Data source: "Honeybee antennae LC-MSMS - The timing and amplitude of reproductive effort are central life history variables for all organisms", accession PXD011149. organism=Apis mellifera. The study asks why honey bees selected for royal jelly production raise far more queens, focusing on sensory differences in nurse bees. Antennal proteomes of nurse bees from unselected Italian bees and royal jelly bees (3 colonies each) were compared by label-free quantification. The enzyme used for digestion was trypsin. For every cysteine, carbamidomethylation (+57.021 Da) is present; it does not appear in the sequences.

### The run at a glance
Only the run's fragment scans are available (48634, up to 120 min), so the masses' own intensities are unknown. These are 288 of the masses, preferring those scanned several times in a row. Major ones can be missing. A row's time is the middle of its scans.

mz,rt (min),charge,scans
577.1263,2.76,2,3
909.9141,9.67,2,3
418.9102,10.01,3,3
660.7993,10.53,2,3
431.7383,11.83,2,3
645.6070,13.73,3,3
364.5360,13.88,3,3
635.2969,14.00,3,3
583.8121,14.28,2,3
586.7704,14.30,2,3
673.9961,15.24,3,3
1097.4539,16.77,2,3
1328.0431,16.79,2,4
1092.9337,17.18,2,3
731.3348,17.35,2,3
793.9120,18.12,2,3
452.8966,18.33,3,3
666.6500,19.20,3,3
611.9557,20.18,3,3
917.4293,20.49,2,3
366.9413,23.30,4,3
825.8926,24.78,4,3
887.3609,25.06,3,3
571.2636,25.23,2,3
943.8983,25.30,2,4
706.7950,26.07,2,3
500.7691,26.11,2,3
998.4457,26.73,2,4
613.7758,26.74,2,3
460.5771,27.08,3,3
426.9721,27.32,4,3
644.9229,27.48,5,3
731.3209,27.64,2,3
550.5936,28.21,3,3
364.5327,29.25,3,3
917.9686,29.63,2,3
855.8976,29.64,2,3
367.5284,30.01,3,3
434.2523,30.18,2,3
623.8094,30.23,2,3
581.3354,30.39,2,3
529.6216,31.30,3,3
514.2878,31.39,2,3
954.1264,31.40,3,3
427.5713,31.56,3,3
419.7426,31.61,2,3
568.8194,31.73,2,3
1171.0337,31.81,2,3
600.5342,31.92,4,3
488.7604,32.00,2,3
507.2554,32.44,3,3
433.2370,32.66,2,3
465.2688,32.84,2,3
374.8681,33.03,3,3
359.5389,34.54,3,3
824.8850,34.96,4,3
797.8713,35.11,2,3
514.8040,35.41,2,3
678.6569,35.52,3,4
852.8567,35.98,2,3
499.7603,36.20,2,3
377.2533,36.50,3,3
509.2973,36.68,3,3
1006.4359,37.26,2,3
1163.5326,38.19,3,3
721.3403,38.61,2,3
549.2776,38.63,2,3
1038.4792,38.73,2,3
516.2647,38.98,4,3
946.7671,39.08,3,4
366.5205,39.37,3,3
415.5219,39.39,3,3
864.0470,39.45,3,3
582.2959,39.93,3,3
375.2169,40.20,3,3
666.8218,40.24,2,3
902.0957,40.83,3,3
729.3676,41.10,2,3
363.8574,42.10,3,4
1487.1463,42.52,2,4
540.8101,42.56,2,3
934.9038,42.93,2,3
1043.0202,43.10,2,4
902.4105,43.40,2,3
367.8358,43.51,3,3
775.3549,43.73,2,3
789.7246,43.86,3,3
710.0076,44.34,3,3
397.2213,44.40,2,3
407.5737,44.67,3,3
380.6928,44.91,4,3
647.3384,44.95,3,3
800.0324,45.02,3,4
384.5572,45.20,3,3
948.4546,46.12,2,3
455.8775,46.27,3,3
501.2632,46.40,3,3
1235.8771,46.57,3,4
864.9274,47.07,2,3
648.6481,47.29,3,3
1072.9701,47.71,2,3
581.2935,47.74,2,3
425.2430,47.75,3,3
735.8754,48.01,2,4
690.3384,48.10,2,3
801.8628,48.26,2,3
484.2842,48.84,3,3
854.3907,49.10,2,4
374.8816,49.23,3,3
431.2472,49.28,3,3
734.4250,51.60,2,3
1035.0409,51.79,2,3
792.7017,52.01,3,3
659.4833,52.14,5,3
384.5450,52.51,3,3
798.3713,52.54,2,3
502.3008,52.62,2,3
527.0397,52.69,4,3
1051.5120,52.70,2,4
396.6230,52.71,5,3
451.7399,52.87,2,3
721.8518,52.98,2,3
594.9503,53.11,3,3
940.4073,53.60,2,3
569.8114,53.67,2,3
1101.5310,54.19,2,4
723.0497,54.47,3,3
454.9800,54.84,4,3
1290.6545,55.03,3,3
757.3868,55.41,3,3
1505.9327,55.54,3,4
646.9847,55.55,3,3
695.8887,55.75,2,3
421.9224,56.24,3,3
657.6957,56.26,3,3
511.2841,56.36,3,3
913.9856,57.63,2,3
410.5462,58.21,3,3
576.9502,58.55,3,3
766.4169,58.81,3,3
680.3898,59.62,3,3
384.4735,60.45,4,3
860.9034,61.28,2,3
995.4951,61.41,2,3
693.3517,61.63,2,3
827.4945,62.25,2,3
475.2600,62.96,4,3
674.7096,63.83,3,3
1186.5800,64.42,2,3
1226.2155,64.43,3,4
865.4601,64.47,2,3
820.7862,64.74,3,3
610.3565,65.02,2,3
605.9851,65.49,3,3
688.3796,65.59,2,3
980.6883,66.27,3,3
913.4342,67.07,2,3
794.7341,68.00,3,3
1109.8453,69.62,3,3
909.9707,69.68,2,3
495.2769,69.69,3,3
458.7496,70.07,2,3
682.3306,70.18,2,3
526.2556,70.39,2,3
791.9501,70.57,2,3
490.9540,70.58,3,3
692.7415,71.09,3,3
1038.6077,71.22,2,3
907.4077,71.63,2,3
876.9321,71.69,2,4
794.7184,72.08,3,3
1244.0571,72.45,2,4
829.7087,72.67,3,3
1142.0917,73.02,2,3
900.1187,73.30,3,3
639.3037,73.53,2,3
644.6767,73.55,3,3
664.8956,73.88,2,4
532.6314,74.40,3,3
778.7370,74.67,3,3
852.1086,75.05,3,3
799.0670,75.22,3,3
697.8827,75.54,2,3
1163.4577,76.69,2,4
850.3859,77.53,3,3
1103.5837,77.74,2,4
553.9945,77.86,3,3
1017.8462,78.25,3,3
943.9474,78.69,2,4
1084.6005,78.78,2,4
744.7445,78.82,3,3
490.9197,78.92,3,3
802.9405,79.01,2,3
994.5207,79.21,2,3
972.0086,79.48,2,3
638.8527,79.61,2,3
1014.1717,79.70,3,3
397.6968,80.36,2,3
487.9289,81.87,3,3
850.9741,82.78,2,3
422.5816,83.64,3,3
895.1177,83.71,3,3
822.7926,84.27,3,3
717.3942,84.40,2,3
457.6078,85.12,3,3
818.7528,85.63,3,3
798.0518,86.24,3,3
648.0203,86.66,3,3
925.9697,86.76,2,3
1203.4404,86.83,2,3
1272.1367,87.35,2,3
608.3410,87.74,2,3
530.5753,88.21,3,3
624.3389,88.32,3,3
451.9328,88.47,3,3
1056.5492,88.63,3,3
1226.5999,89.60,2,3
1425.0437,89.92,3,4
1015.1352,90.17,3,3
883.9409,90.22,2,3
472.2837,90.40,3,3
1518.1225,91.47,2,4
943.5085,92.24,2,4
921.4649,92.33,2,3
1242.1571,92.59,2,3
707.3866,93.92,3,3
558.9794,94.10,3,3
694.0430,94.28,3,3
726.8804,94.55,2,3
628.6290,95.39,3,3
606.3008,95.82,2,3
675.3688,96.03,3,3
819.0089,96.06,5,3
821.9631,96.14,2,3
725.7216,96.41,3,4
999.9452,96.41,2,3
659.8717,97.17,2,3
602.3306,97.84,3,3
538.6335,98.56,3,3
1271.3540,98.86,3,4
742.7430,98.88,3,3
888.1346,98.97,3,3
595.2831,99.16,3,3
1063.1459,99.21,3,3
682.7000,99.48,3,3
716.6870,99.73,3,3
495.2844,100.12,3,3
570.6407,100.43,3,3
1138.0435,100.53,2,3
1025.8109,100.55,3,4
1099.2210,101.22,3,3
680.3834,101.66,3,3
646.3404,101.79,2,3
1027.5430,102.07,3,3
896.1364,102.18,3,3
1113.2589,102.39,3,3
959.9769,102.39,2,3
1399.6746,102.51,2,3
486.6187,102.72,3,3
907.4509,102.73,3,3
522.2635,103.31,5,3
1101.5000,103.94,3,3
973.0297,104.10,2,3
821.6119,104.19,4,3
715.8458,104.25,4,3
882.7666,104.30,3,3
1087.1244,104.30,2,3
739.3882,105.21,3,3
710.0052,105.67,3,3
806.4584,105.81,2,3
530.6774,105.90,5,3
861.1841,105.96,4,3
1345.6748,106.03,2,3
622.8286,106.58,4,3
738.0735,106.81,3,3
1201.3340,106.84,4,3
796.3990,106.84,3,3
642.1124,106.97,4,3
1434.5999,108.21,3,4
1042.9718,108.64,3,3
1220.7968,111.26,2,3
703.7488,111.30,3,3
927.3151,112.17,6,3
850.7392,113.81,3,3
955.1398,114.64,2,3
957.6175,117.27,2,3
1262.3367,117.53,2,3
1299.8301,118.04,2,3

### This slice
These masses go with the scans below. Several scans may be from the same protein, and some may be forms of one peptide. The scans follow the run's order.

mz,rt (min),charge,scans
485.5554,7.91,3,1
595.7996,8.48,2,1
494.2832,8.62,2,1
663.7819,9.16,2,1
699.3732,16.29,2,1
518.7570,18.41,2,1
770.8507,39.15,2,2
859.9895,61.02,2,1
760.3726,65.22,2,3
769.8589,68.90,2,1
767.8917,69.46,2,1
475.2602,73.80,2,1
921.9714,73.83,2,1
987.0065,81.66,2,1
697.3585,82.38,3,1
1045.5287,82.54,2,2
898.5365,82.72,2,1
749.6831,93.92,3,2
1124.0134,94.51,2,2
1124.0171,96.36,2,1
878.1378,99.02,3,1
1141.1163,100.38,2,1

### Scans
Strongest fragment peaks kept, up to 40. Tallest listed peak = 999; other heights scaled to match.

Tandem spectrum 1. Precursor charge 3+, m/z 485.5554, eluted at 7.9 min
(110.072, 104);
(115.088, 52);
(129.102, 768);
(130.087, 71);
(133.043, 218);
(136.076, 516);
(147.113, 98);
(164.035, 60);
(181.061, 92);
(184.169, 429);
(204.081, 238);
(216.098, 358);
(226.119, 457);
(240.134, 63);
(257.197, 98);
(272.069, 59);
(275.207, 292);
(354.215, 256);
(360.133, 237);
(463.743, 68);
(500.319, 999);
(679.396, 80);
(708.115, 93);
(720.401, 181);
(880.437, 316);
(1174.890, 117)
Annotated peaks: y1 147.11; y2 275.21; y4 500.32; y6 720.40; y7 880.44; b2 216.10; y1-H2O 129.10; y1-NH3 130.09; y2-H2O 257.20; internal PQ 226.12; internal PQK 354.22; internal QCA 360.13; Imm-C(cam) 133.04; Imm-Y 136.08
Candidate sequences:
  SQCAQCGYPQKK: very strong, 99%
From: Ribosomal protein L37 (552494, A0A7M7RDA1)

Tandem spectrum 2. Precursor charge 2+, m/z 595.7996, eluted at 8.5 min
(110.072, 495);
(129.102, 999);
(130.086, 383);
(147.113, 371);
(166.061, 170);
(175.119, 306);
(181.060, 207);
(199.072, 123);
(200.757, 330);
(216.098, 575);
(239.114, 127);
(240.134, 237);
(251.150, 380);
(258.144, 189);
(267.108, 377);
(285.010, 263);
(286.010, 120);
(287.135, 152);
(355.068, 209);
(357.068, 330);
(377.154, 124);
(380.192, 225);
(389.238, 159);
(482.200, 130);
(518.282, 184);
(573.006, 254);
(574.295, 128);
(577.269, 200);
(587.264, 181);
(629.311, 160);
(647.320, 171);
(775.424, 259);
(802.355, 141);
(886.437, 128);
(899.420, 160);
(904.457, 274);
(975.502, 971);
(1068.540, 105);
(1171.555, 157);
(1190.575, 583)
Annotated peaks: y1 147.11; y3 389.24; y4 518.28; y5 647.32; y6 775.42; y7 904.46; y8 975.50; b2 216.10; b3 287.14; b7 802.36; y1-H2O 129.10; y1-NH3 130.09; y2-H2O 258.14; y5-H2O 629.31; y7-H2O 886.44; b2-NH3 199.07
Candidate sequences:
  SQAEKEELEK: very strong, 99%
From: ADP-ribose pyrophosphatase, mitochondrial isoform X1 (LOC727534, A0A7M7MFW1)

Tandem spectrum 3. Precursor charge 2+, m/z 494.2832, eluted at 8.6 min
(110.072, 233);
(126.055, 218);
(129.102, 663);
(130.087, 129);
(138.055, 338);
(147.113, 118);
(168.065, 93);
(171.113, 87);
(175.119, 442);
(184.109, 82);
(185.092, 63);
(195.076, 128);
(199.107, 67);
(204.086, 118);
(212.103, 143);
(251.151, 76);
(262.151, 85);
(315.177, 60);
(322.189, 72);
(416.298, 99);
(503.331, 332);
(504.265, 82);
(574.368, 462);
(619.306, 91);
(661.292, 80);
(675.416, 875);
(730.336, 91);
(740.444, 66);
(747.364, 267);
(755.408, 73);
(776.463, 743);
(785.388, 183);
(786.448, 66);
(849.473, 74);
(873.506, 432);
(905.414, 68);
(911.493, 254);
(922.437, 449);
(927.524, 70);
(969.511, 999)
Annotated peaks: y1 175.12; y3 416.30; y4 503.33; y5 574.37; y6 675.42; y7 776.46; b2 212.10; b2-NH3 195.08; a2 184.11; internal PT-CO 171.11; internal PT 199.11
Candidate sequences:
  NPTTASLKR: very strong, 99%
From: NADH dehydrogenase [ubiquinone] 1 alpha subcomplex subunit 9, mitochondrial (LOC551866, A0A7M7GKD0)

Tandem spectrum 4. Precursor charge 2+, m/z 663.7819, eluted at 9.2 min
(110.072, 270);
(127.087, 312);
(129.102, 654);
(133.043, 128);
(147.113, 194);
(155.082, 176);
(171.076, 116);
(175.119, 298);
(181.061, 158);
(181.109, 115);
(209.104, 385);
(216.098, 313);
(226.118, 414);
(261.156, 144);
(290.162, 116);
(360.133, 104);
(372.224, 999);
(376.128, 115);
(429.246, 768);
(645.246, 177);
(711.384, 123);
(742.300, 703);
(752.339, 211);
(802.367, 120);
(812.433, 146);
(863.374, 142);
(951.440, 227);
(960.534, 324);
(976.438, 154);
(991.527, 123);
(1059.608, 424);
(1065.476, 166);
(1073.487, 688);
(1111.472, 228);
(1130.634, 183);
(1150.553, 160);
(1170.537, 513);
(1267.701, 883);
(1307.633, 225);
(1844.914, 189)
Relative to scan 1, the neutral mass is about 128.10 Da lighter. The peaks in common include that scan's b2 and y1. Shifted by that mass: scan 1's y4 to 372.22 (y3 here), y7 to 752.34 (y6 here).
Annotated peaks: y1 147.11; y3 372.22; y6 752.34; y8 951.44; y9 1111.47; b2 216.10; b3 376.13; y1-H2O 129.10; y7-NH3 863.37; internal QCA 360.13; Imm-C(cam) 133.04
Candidate sequences:
  SQCAQCGYPQK: very strong, 98%
From: Ribosomal protein L37 (552494, A0A7M7RDA1)
Likely also present: VGPPSSGNSDPANK/2 at m/z 663.82, with y2 261.16; y4 429.25; y8 802.37; y10 976.44; y11 1073.49; y12 1170.54

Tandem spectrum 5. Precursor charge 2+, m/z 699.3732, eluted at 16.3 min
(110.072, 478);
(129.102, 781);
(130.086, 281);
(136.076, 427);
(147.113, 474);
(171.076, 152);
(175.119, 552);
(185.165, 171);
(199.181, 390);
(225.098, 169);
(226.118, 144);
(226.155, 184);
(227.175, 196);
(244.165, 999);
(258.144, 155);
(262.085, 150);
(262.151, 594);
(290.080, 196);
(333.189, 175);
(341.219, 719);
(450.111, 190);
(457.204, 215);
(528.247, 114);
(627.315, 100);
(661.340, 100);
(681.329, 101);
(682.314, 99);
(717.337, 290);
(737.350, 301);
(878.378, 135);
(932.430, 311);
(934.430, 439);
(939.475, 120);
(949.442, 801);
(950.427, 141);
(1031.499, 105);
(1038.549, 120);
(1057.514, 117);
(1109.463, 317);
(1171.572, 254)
Annotated peaks: y1 147.11; y2 244.17; y10 1171.57; b2 227.18; b3 341.22; y1-H2O 129.10; y1-NH3 130.09; y2-H2O 226.16; a2 199.18
Candidate sequences:
  ILNNTENNQIPK: strong, 90%
From: Probable phosphatase phospho2 (725365, A0A7M7H1C6)

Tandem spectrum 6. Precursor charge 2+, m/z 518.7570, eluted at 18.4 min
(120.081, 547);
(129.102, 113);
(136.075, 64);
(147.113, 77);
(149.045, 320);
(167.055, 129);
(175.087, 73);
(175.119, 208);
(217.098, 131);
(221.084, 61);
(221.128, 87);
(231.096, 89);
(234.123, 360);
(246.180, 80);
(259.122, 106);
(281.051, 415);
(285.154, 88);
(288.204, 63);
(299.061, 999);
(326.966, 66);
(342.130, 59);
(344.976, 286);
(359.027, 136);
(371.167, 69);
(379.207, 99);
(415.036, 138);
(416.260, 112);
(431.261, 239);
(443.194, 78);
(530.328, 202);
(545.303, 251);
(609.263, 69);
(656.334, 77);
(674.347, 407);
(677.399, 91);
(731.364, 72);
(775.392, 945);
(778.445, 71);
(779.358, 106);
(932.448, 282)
Annotated peaks: y1 175.12; y2 288.20; y3 416.26; y4 545.30; y5 674.35; y6 775.39; y5-H2O 656.33; a2 234.12; Imm-F 120.08
Candidate sequences:
  NFTEEQLR: very strong, 99%
From: Transgelin (408572, A0A7M7R2L6)

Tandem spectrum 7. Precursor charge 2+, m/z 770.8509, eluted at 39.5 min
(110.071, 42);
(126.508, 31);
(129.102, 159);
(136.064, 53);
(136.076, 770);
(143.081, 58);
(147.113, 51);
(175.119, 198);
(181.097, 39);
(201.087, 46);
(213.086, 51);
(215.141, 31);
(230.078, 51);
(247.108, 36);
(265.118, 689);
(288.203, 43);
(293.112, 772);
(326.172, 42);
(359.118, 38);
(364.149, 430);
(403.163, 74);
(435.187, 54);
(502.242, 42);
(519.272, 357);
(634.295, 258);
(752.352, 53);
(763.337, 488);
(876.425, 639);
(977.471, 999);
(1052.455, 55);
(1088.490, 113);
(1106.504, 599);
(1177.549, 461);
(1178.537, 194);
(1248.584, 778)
Annotated peaks: y1 175.12; y2 288.20; y4 519.27; y5 634.30; y6 763.34; y7 876.43; y8 977.47; y9 1106.50; y10 1177.55; y11 1248.58; b2 293.11; b3 364.15; b4 435.19; y4-NH3 502.24; y9-H2O 1088.49; a2 265.12; internal AA 143.08; internal EA 201.09; internal TL 215.14; Imm-Y 136.08
Candidate sequences:
  YEAAETLEDCALR: very strong, 99%
From: Kinesin light chain (LOC726991, A0A7M7SQI4)

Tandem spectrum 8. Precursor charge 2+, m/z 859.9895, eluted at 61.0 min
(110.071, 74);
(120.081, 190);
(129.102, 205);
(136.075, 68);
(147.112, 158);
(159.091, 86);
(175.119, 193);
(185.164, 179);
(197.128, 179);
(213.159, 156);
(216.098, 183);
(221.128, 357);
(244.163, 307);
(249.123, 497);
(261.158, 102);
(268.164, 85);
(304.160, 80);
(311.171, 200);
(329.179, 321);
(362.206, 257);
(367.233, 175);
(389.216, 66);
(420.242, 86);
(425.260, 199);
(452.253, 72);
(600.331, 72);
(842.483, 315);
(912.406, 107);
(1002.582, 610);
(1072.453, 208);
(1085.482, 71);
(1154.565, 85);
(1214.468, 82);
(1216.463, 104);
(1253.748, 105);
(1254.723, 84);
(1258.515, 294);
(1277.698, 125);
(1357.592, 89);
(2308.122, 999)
Annotated peaks: y1 147.11; y4 420.24; y10 1002.58; y12 1277.70; b3 329.18; y1-H2O 129.10; b3-H2O 311.17; internal QLF 389.22; Imm-F 120.08
Candidate sequences:
  LSQLFQPVTATIATTK: strong, 90%
From: proline--tRNA ligase (726436, A0A7M7GN74)

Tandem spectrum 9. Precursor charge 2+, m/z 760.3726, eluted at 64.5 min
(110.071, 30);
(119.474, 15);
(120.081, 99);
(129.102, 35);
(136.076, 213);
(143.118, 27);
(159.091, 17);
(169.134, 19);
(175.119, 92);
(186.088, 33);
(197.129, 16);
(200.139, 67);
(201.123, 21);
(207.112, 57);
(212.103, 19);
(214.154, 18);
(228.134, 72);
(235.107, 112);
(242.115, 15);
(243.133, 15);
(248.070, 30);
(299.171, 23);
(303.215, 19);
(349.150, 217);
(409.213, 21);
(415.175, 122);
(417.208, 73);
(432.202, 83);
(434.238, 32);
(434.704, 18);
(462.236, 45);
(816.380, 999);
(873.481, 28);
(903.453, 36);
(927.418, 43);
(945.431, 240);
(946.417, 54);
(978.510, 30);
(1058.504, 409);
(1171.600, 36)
Annotated peaks: y1 175.12; y3 432.20; y6 816.38; y7 945.43; y8 1058.50; y9 1171.60; b2 235.11; b3 349.15; b4 462.24; y3-NH3 415.18; y7-H2O 927.42; a2 207.11; a4 434.24; internal AN 186.09; internal NI-CO 200.14; internal NI 228.13; internal LE 243.13; internal ANI 299.17; Imm-Y 136.08; Imm-W 159.09
Candidate sequences:
  YANILEPWTPCR: very strong, 99%
From: Uncharacterized protein LOC725881 (725881, A0A7M7H4Z2)

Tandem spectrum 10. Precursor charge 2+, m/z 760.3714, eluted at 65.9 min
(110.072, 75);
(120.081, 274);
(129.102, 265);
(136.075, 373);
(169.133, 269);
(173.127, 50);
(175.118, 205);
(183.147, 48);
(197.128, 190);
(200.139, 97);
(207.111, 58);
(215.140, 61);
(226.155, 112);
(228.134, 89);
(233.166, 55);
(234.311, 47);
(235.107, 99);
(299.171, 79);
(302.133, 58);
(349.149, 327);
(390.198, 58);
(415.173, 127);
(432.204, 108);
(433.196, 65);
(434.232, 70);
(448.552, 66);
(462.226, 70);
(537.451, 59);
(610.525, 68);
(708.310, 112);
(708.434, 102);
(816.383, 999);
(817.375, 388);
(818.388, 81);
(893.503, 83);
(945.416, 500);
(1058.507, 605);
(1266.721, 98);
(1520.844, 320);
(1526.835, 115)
The same precursor as scan 9. The peaks in common include scan 9's b2, b3, b4, y1, y3, y6, y7 and y8.
Annotated peaks: y1 175.12; y3 432.20; y6 816.38; y7 945.42; y8 1058.51; b2 235.11; b3 349.15; b4 462.23; y3-NH3 415.17; a2 207.11; internal NI-CO 200.14; internal NI 228.13; internal ANI 299.17; Imm-Y 136.08
Candidate sequences:
  YANILEPWTPCR: very strong, 99%
From: Uncharacterized protein LOC725881 (725881, A0A7M7H4Z2)

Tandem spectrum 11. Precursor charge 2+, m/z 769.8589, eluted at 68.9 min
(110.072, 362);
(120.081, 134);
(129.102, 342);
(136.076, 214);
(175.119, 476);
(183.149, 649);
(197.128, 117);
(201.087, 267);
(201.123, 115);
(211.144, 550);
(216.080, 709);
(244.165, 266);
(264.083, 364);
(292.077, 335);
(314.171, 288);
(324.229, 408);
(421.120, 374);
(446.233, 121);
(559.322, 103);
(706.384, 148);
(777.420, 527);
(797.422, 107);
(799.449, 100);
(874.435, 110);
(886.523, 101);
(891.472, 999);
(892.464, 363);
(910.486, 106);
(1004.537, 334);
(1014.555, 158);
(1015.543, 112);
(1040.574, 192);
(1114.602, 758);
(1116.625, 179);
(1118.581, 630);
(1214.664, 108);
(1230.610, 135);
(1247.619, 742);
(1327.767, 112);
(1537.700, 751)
Annotated peaks: y1 175.12; y4 446.23; y5 559.32; y6 706.38; y7 777.42; y8 891.47; y9 1004.54; y10 1118.58; y11 1247.62; b2 292.08; b3 421.12; y8-NH3 874.44; y11-NH3 1230.61; a2 264.08; internal EA 201.09; internal LEA 314.17; Imm-F 120.08
Candidate sequences:
  CMENINAFLEAAR: very strong, 99%
From: Transgelin (408572, A0A7M7R2L6)

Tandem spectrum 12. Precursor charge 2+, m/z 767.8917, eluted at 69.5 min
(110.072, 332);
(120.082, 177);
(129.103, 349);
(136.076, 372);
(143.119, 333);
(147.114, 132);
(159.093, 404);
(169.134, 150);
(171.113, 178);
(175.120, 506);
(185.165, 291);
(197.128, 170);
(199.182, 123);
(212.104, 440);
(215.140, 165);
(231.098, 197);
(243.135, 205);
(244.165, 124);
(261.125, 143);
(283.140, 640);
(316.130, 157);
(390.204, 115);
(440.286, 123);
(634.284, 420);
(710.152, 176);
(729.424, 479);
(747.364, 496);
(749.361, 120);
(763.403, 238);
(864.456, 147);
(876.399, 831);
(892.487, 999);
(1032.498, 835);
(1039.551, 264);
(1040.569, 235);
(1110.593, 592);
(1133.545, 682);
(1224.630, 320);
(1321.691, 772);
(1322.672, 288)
Annotated peaks: y1 147.11; y3 390.20; y6 763.40; y7 864.46; b2 243.14; b8 1032.50; y1-H2O 129.10; a2 215.14; Imm-Y 136.08; Imm-W 159.09
Candidate sequences:
  IEWEITPYIENK: moderate, 75%
From: NADH dehydrogenase [ubiquinone] 1 alpha subcomplex subunit 9, mitochondrial (LOC551866, A0A7M7GKD0), if the peptide is right

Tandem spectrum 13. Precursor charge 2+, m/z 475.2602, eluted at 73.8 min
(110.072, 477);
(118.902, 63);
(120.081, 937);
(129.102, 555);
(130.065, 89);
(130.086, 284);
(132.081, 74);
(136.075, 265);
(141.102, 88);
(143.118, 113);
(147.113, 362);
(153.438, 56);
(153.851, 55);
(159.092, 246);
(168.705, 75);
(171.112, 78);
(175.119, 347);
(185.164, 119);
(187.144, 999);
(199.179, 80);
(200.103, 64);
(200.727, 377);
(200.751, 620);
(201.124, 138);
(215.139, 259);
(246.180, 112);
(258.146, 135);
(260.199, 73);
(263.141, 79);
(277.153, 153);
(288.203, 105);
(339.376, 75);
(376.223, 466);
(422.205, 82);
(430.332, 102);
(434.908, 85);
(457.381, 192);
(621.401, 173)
Annotated peaks: no assignments
Candidate sequences: unknown

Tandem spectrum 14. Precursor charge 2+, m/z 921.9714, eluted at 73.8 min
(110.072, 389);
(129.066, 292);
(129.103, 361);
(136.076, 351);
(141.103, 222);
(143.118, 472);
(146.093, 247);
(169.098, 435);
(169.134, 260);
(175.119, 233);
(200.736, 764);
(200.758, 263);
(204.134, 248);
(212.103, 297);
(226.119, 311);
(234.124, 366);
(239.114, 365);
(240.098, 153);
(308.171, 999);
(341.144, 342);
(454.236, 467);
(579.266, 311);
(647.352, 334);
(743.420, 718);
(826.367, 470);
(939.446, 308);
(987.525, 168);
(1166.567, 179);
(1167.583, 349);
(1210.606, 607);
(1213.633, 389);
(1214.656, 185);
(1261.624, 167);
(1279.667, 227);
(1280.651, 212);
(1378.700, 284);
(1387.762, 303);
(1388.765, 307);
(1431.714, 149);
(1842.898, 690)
Annotated peaks: y1 175.12; y7 826.37; y8 939.45; y10 1166.57; y11 1279.67; Imm-Y 136.08
Candidate sequences:
  YSNVVINLIGSNYETR with an M+1 precursor: weak, 50%
  YSN[Deamidated]VVINLIGSNYETR: very weak, 25%
From: NADH dehydrogenase [ubiquinone] 1 alpha subcomplex subunit 9, mitochondrial (LOC551866, A0A7M7GKD0), if the peptide is right

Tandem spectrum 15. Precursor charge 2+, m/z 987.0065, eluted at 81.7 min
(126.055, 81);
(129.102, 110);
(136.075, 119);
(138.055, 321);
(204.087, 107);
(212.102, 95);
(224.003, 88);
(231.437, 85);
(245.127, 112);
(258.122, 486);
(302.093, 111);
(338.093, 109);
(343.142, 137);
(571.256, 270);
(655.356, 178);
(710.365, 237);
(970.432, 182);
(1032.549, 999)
Annotated peaks: y10 1032.55; b2 258.12; y1-H2O 129.10; internal PGG 212.10; internal PGGM 343.14; internal PGGMID 571.26
Candidate sequences:
  WAIPGGMIDPGETVSTTLK: weak, 60%
From: ADP-ribose pyrophosphatase, mitochondrial isoform X1 (LOC727534, A0A7M7MFW1), if the peptide is right

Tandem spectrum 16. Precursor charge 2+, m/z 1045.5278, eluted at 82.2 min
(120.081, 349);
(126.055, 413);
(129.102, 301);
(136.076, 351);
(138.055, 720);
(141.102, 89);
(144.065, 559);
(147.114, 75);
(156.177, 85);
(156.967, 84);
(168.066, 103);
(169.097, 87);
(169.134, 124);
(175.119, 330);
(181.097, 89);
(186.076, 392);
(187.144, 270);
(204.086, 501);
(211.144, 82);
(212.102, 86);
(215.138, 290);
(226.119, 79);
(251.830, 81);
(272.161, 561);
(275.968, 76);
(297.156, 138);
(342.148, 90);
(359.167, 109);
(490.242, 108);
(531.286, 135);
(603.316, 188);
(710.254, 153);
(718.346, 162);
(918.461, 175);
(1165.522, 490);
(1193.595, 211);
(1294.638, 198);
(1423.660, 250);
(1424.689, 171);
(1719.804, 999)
Annotated peaks: y1 175.12; y3 490.24; y4 603.32; y5 718.35; y7 918.46; y9 1193.60; y10 1294.64; y11 1423.66; y14 1719.80; b2 215.14; b3 272.16; a2 187.14; internal PA-CO 141.10; internal PA 169.10; internal PAQ 297.16; Imm-F 120.08
Candidate sequences:
  TLGVPAQETFQTVDLWER: very strong, 99%
From: Transgelin (408572, A0A7M7R2L6)

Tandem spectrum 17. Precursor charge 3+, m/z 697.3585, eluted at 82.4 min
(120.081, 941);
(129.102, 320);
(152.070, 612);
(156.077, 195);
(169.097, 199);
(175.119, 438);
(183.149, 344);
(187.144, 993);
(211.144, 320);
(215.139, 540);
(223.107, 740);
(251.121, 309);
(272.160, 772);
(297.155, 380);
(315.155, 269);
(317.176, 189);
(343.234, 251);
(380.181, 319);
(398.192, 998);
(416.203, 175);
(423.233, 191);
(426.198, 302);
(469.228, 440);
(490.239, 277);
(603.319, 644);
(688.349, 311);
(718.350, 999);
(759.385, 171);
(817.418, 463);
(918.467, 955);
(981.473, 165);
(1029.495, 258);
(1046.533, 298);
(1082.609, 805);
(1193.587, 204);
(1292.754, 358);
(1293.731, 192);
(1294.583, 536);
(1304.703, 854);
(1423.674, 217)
The same neutral mass as scan 16, in a different charge state and at about the same time. Shared peaks include that scan's b3, y1, y3, y4, y5, y7, y9 and y11.
Annotated peaks: y1 175.12; y3 490.24; y4 603.32; y5 718.35; y6 817.42; y7 918.47; y8 1046.53; y9 1193.59; y11 1423.67; b2 215.14; b3 272.16; y8-NH3 1029.50; a2 187.14; internal PA 169.10; internal PAQ 297.16; internal PAQE 426.20; Imm-F 120.08
Candidate sequences:
  TLGVPAQETFQTVDLWER: very strong, 99%
From: Transgelin (408572, A0A7M7R2L6)

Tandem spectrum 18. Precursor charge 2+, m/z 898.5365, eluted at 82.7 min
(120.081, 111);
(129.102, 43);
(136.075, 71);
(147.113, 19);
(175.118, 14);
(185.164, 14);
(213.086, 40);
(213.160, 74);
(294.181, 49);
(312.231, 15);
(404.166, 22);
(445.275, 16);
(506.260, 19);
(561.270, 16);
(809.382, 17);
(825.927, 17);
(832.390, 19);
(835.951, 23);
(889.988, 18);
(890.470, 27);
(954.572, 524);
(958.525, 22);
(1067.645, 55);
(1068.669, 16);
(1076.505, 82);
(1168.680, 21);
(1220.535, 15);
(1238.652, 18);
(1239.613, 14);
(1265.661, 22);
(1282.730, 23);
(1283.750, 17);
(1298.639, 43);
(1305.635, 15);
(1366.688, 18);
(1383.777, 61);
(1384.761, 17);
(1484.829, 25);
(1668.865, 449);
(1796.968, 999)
Annotated peaks: y1 175.12; y9 954.57; y10 1067.65; y12 1282.73; y13 1383.78; y14 1484.83; b2 213.16; b3 312.23; b12 1168.68; a2 185.16
Candidate sequences:
  VLVTTNTIPSAAINLLR: very strong, 99%
From: Glyoxylate reductase/hydroxypyruvate reductase (LOC410042, A0A7M7TF09)

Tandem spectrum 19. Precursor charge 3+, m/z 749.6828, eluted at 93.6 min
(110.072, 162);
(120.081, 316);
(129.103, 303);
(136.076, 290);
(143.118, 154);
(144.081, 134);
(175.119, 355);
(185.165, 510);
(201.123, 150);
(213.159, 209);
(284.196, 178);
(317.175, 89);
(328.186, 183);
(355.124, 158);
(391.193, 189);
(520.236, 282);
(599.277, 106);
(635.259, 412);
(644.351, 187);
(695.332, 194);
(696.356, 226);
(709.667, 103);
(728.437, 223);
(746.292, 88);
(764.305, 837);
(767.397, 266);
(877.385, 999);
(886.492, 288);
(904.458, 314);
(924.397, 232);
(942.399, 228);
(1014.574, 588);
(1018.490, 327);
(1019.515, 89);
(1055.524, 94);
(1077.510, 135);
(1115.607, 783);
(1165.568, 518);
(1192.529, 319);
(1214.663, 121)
Annotated peaks: y1 175.12; y3 391.19; y4 520.24; y5 635.26; y6 764.31; y7 877.39; y9 1077.51; y10 1192.53; b5 599.28; y6-H2O 746.29; b3-NH3 355.12; b6-NH3 695.33; b8-H2O 924.40
Candidate sequences:
  QENLNLDDIDSLLEDESER: very strong, 99%
From: OBP3 (Obp3, Q1W647)

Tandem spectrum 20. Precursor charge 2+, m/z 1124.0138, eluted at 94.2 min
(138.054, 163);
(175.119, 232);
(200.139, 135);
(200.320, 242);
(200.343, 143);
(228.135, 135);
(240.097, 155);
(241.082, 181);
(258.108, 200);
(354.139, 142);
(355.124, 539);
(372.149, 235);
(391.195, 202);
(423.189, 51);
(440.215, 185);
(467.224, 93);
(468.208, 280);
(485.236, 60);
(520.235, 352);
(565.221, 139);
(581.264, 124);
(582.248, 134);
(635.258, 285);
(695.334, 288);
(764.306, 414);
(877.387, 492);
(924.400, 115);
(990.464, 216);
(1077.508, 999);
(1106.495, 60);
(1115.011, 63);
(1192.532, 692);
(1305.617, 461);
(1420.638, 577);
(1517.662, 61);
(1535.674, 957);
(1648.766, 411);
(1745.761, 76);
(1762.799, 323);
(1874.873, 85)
The same neutral mass as scan 19, at another charge. Recurring here: scan 19's y1, y3, y4, y5, y6, y7, y9 and y10.
Annotated peaks: y1 175.12; y3 391.20; y4 520.24; y5 635.26; y6 764.31; y7 877.39; y8 990.46; y9 1077.51; y10 1192.53; y11 1305.62; y12 1420.64; y13 1535.67; y14 1648.77; y15 1762.80; b2 258.11; b3 372.15; b4 485.24; y13-H2O 1517.66; y15-NH3 1745.76; b2-H2O 240.10; b2-NH3 241.08; b3-H2O 354.14; b3-NH3 355.12; b4-H2O 467.22; b4-NH3 468.21; b5-H2O 581.26; b5-NH3 582.25; b6-NH3 695.33; b8-H2O 924.40; precursor-H2O²⁺ 1115.01; internal NL-CO 200.14; internal NL 228.14
Candidate sequences:
  QENLNLDDIDSLLEDESER: very strong, 99%
From: OBP3 (Obp3, Q1W647)

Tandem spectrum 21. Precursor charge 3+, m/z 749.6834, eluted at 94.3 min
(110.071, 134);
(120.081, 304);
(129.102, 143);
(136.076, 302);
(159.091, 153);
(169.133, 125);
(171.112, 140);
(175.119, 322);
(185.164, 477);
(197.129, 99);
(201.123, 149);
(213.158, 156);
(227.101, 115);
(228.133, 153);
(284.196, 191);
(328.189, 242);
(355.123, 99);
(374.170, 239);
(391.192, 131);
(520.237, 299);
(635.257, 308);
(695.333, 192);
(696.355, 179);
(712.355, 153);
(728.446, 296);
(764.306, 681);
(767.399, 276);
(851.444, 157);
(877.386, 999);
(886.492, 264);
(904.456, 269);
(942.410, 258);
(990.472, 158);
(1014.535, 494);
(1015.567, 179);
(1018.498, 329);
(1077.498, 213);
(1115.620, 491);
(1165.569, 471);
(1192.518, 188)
The same precursor as scan 19. The peaks in common include scan 19's y1, y3, y4, y5, y6, y7, y9 and y10.
Annotated peaks: y1 175.12; y3 391.19; y4 520.24; y5 635.26; y6 764.31; y7 877.39; y8 990.47; y9 1077.50; y10 1192.52; b6 712.36; b8 942.41; y3-NH3 374.17; b3-NH3 355.12; b6-NH3 695.33; internal SL 201.12; internal NL 228.13
Candidate sequences:
  QENLNLDDIDSLLEDESER: very strong, 99%
From: OBP3 (Obp3, Q1W647)

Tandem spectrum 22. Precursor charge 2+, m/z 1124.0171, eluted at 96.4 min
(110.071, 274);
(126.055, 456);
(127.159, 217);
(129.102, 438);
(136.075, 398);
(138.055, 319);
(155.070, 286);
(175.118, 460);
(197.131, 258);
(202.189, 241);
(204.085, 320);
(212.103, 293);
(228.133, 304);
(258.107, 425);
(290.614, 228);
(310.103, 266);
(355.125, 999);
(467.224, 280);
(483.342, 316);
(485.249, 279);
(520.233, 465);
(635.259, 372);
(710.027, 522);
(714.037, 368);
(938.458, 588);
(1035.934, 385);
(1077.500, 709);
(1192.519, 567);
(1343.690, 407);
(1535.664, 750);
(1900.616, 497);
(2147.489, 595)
Same precursor as scan 20, but 2 min later. Shared peaks include scan 20's b2, y1, y4, y5, y9, y10 and y13.
Annotated peaks: y1 175.12; y4 520.23; y5 635.26; y9 1077.50; y10 1192.52; y13 1535.66; b2 258.11; b3-NH3 355.13; b4-H2O 467.22; internal NL 228.13
Candidate sequences:
  QENLNLDDIDSLLEDESER: strong, 90%
From: OBP3 (Obp3, Q1W647)

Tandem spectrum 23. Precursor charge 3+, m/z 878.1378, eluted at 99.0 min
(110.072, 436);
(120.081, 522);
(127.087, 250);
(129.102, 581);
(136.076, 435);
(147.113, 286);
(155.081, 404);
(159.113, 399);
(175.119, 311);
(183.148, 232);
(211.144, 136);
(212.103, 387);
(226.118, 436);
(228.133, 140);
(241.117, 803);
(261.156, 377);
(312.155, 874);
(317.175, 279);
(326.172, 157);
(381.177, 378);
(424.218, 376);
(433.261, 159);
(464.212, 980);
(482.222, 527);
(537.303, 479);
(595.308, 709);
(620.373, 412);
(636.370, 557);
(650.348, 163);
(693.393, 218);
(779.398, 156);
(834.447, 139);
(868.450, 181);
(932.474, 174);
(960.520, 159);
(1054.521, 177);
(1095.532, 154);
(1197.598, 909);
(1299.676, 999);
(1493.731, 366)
Annotated peaks: no assignments
Candidate sequences: no reliable match

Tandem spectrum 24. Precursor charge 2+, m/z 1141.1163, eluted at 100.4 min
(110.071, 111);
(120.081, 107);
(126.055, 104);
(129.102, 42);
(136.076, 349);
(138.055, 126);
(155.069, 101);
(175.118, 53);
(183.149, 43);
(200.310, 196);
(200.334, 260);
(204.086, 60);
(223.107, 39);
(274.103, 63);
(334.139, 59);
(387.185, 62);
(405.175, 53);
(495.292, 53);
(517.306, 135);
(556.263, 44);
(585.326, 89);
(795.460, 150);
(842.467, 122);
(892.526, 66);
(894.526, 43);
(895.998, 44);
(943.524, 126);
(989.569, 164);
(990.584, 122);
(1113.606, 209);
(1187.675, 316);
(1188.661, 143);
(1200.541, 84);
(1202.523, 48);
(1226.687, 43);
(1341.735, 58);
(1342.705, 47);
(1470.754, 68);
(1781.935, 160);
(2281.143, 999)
Annotated peaks: y1 175.12; y4 517.31; y7 842.47; y8 943.52; y10 1113.61; y11 1226.69; y12 1341.74; y13 1470.75; y16 1781.94; b4 387.19; internal DSA 274.10
Candidate sequences:
  IDSALPTLEDLGITPIDLQTR: very strong, 99%
From: NADH dehydrogenase [ubiquinone] 1 alpha subcomplex subunit 9, mitochondrial (LOC551866, A0A7M7GKD0)

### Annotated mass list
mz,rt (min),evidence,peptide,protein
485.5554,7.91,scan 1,SQCAQCGYPQKK,Ribosomal protein L37 (A0A7M7RDA1)
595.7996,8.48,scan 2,SQAEKEELEK,"ADP-ribose pyrophosphatase, mitochondrial isoform X1 (A0A7M7MFW1)"
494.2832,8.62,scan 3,NPTTASLKR,"NADH dehydrogenase [ubiquinone] 1 alpha subcomplex subunit 9, mitochondrial (A0A7M7GKD0)"
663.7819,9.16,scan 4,SQCAQCGYPQK,Ribosomal protein L37 (A0A7M7RDA1)
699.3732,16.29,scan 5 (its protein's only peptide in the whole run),ILNNTENNQIPK,Probable phosphatase phospho2 (A0A7M7H1C6) (rests on one peptide)
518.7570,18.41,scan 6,NFTEEQLR,Transgelin (A0A7M7R2L6)
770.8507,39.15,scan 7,YEAAETLEDCALR,Kinesin light chain (A0A7M7SQI4)
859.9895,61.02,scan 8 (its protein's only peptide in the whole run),LSQLFQPVTATIATTK,proline--tRNA ligase (A0A7M7GN74) (rests on one peptide)
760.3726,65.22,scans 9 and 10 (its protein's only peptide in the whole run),YANILEPWTPCR,Uncharacterized protein LOC725881 (A0A7M7H4Z2) (rests on one peptide)
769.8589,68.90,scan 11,CMENINAFLEAAR,Transgelin (A0A7M7R2L6)
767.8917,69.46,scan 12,IEWEITPYIENK (uncertain),"NADH dehydrogenase [ubiquinone] 1 alpha subcomplex subunit 9, mitochondrial (A0A7M7GKD0), if the peptide is right"
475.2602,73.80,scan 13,not assigned,-
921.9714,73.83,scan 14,YSNVVINLIGSNYETR with an M+1 precursor (uncertain),"NADH dehydrogenase [ubiquinone] 1 alpha subcomplex subunit 9, mitochondrial (A0A7M7GKD0), if the peptide is right"
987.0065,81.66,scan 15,WAIPGGMIDPGETVSTTLK (uncertain),"ADP-ribose pyrophosphatase, mitochondrial isoform X1 (A0A7M7MFW1), if the peptide is right"
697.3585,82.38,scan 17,TLGVPAQETFQTVDLWER,Transgelin (A0A7M7R2L6)
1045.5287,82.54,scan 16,TLGVPAQETFQTVDLWER,Transgelin (A0A7M7R2L6)
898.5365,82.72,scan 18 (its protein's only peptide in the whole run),VLVTTNTIPSAAINLLR,Glyoxylate reductase/hydroxypyruvate reductase (A0A7M7TF09) (rests on one peptide)
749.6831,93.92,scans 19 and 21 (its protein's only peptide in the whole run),QENLNLDDIDSLLEDESER,Obp3 (rests on one peptide)
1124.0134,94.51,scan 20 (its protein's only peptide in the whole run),QENLNLDDIDSLLEDESER,Obp3 (rests on one peptide)
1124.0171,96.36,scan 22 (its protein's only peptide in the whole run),QENLNLDDIDSLLEDESER,Obp3 (rests on one peptide)
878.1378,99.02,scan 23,not assigned,-
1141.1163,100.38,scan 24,IDSALPTLEDLGITPIDLQTR,"NADH dehydrogenase [ubiquinone] 1 alpha subcomplex subunit 9, mitochondrial (A0A7M7GKD0)"

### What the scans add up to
- Scans 1 and 4: 2 peptides of Ribosomal protein L37 (552494, A0A7M7RDA1). These scans cover residues 32-43 of its 91 residues.
- Scans 3 and 24: 2 peptides of NADH dehydrogenase [ubiquinone] 1 alpha subcomplex subunit 9, mitochondrial (LOC551866, A0A7M7GKD0). These scans cover residues 40-48 and 350-370 of its 401 residues. Scans 12 and 14 may belong here too.
- Scans 6, 11, 16 and 17: 3 peptides of Transgelin (408572, A0A7M7R2L6). These scans cover residues 86-116 and 152-159 of its 188 residues.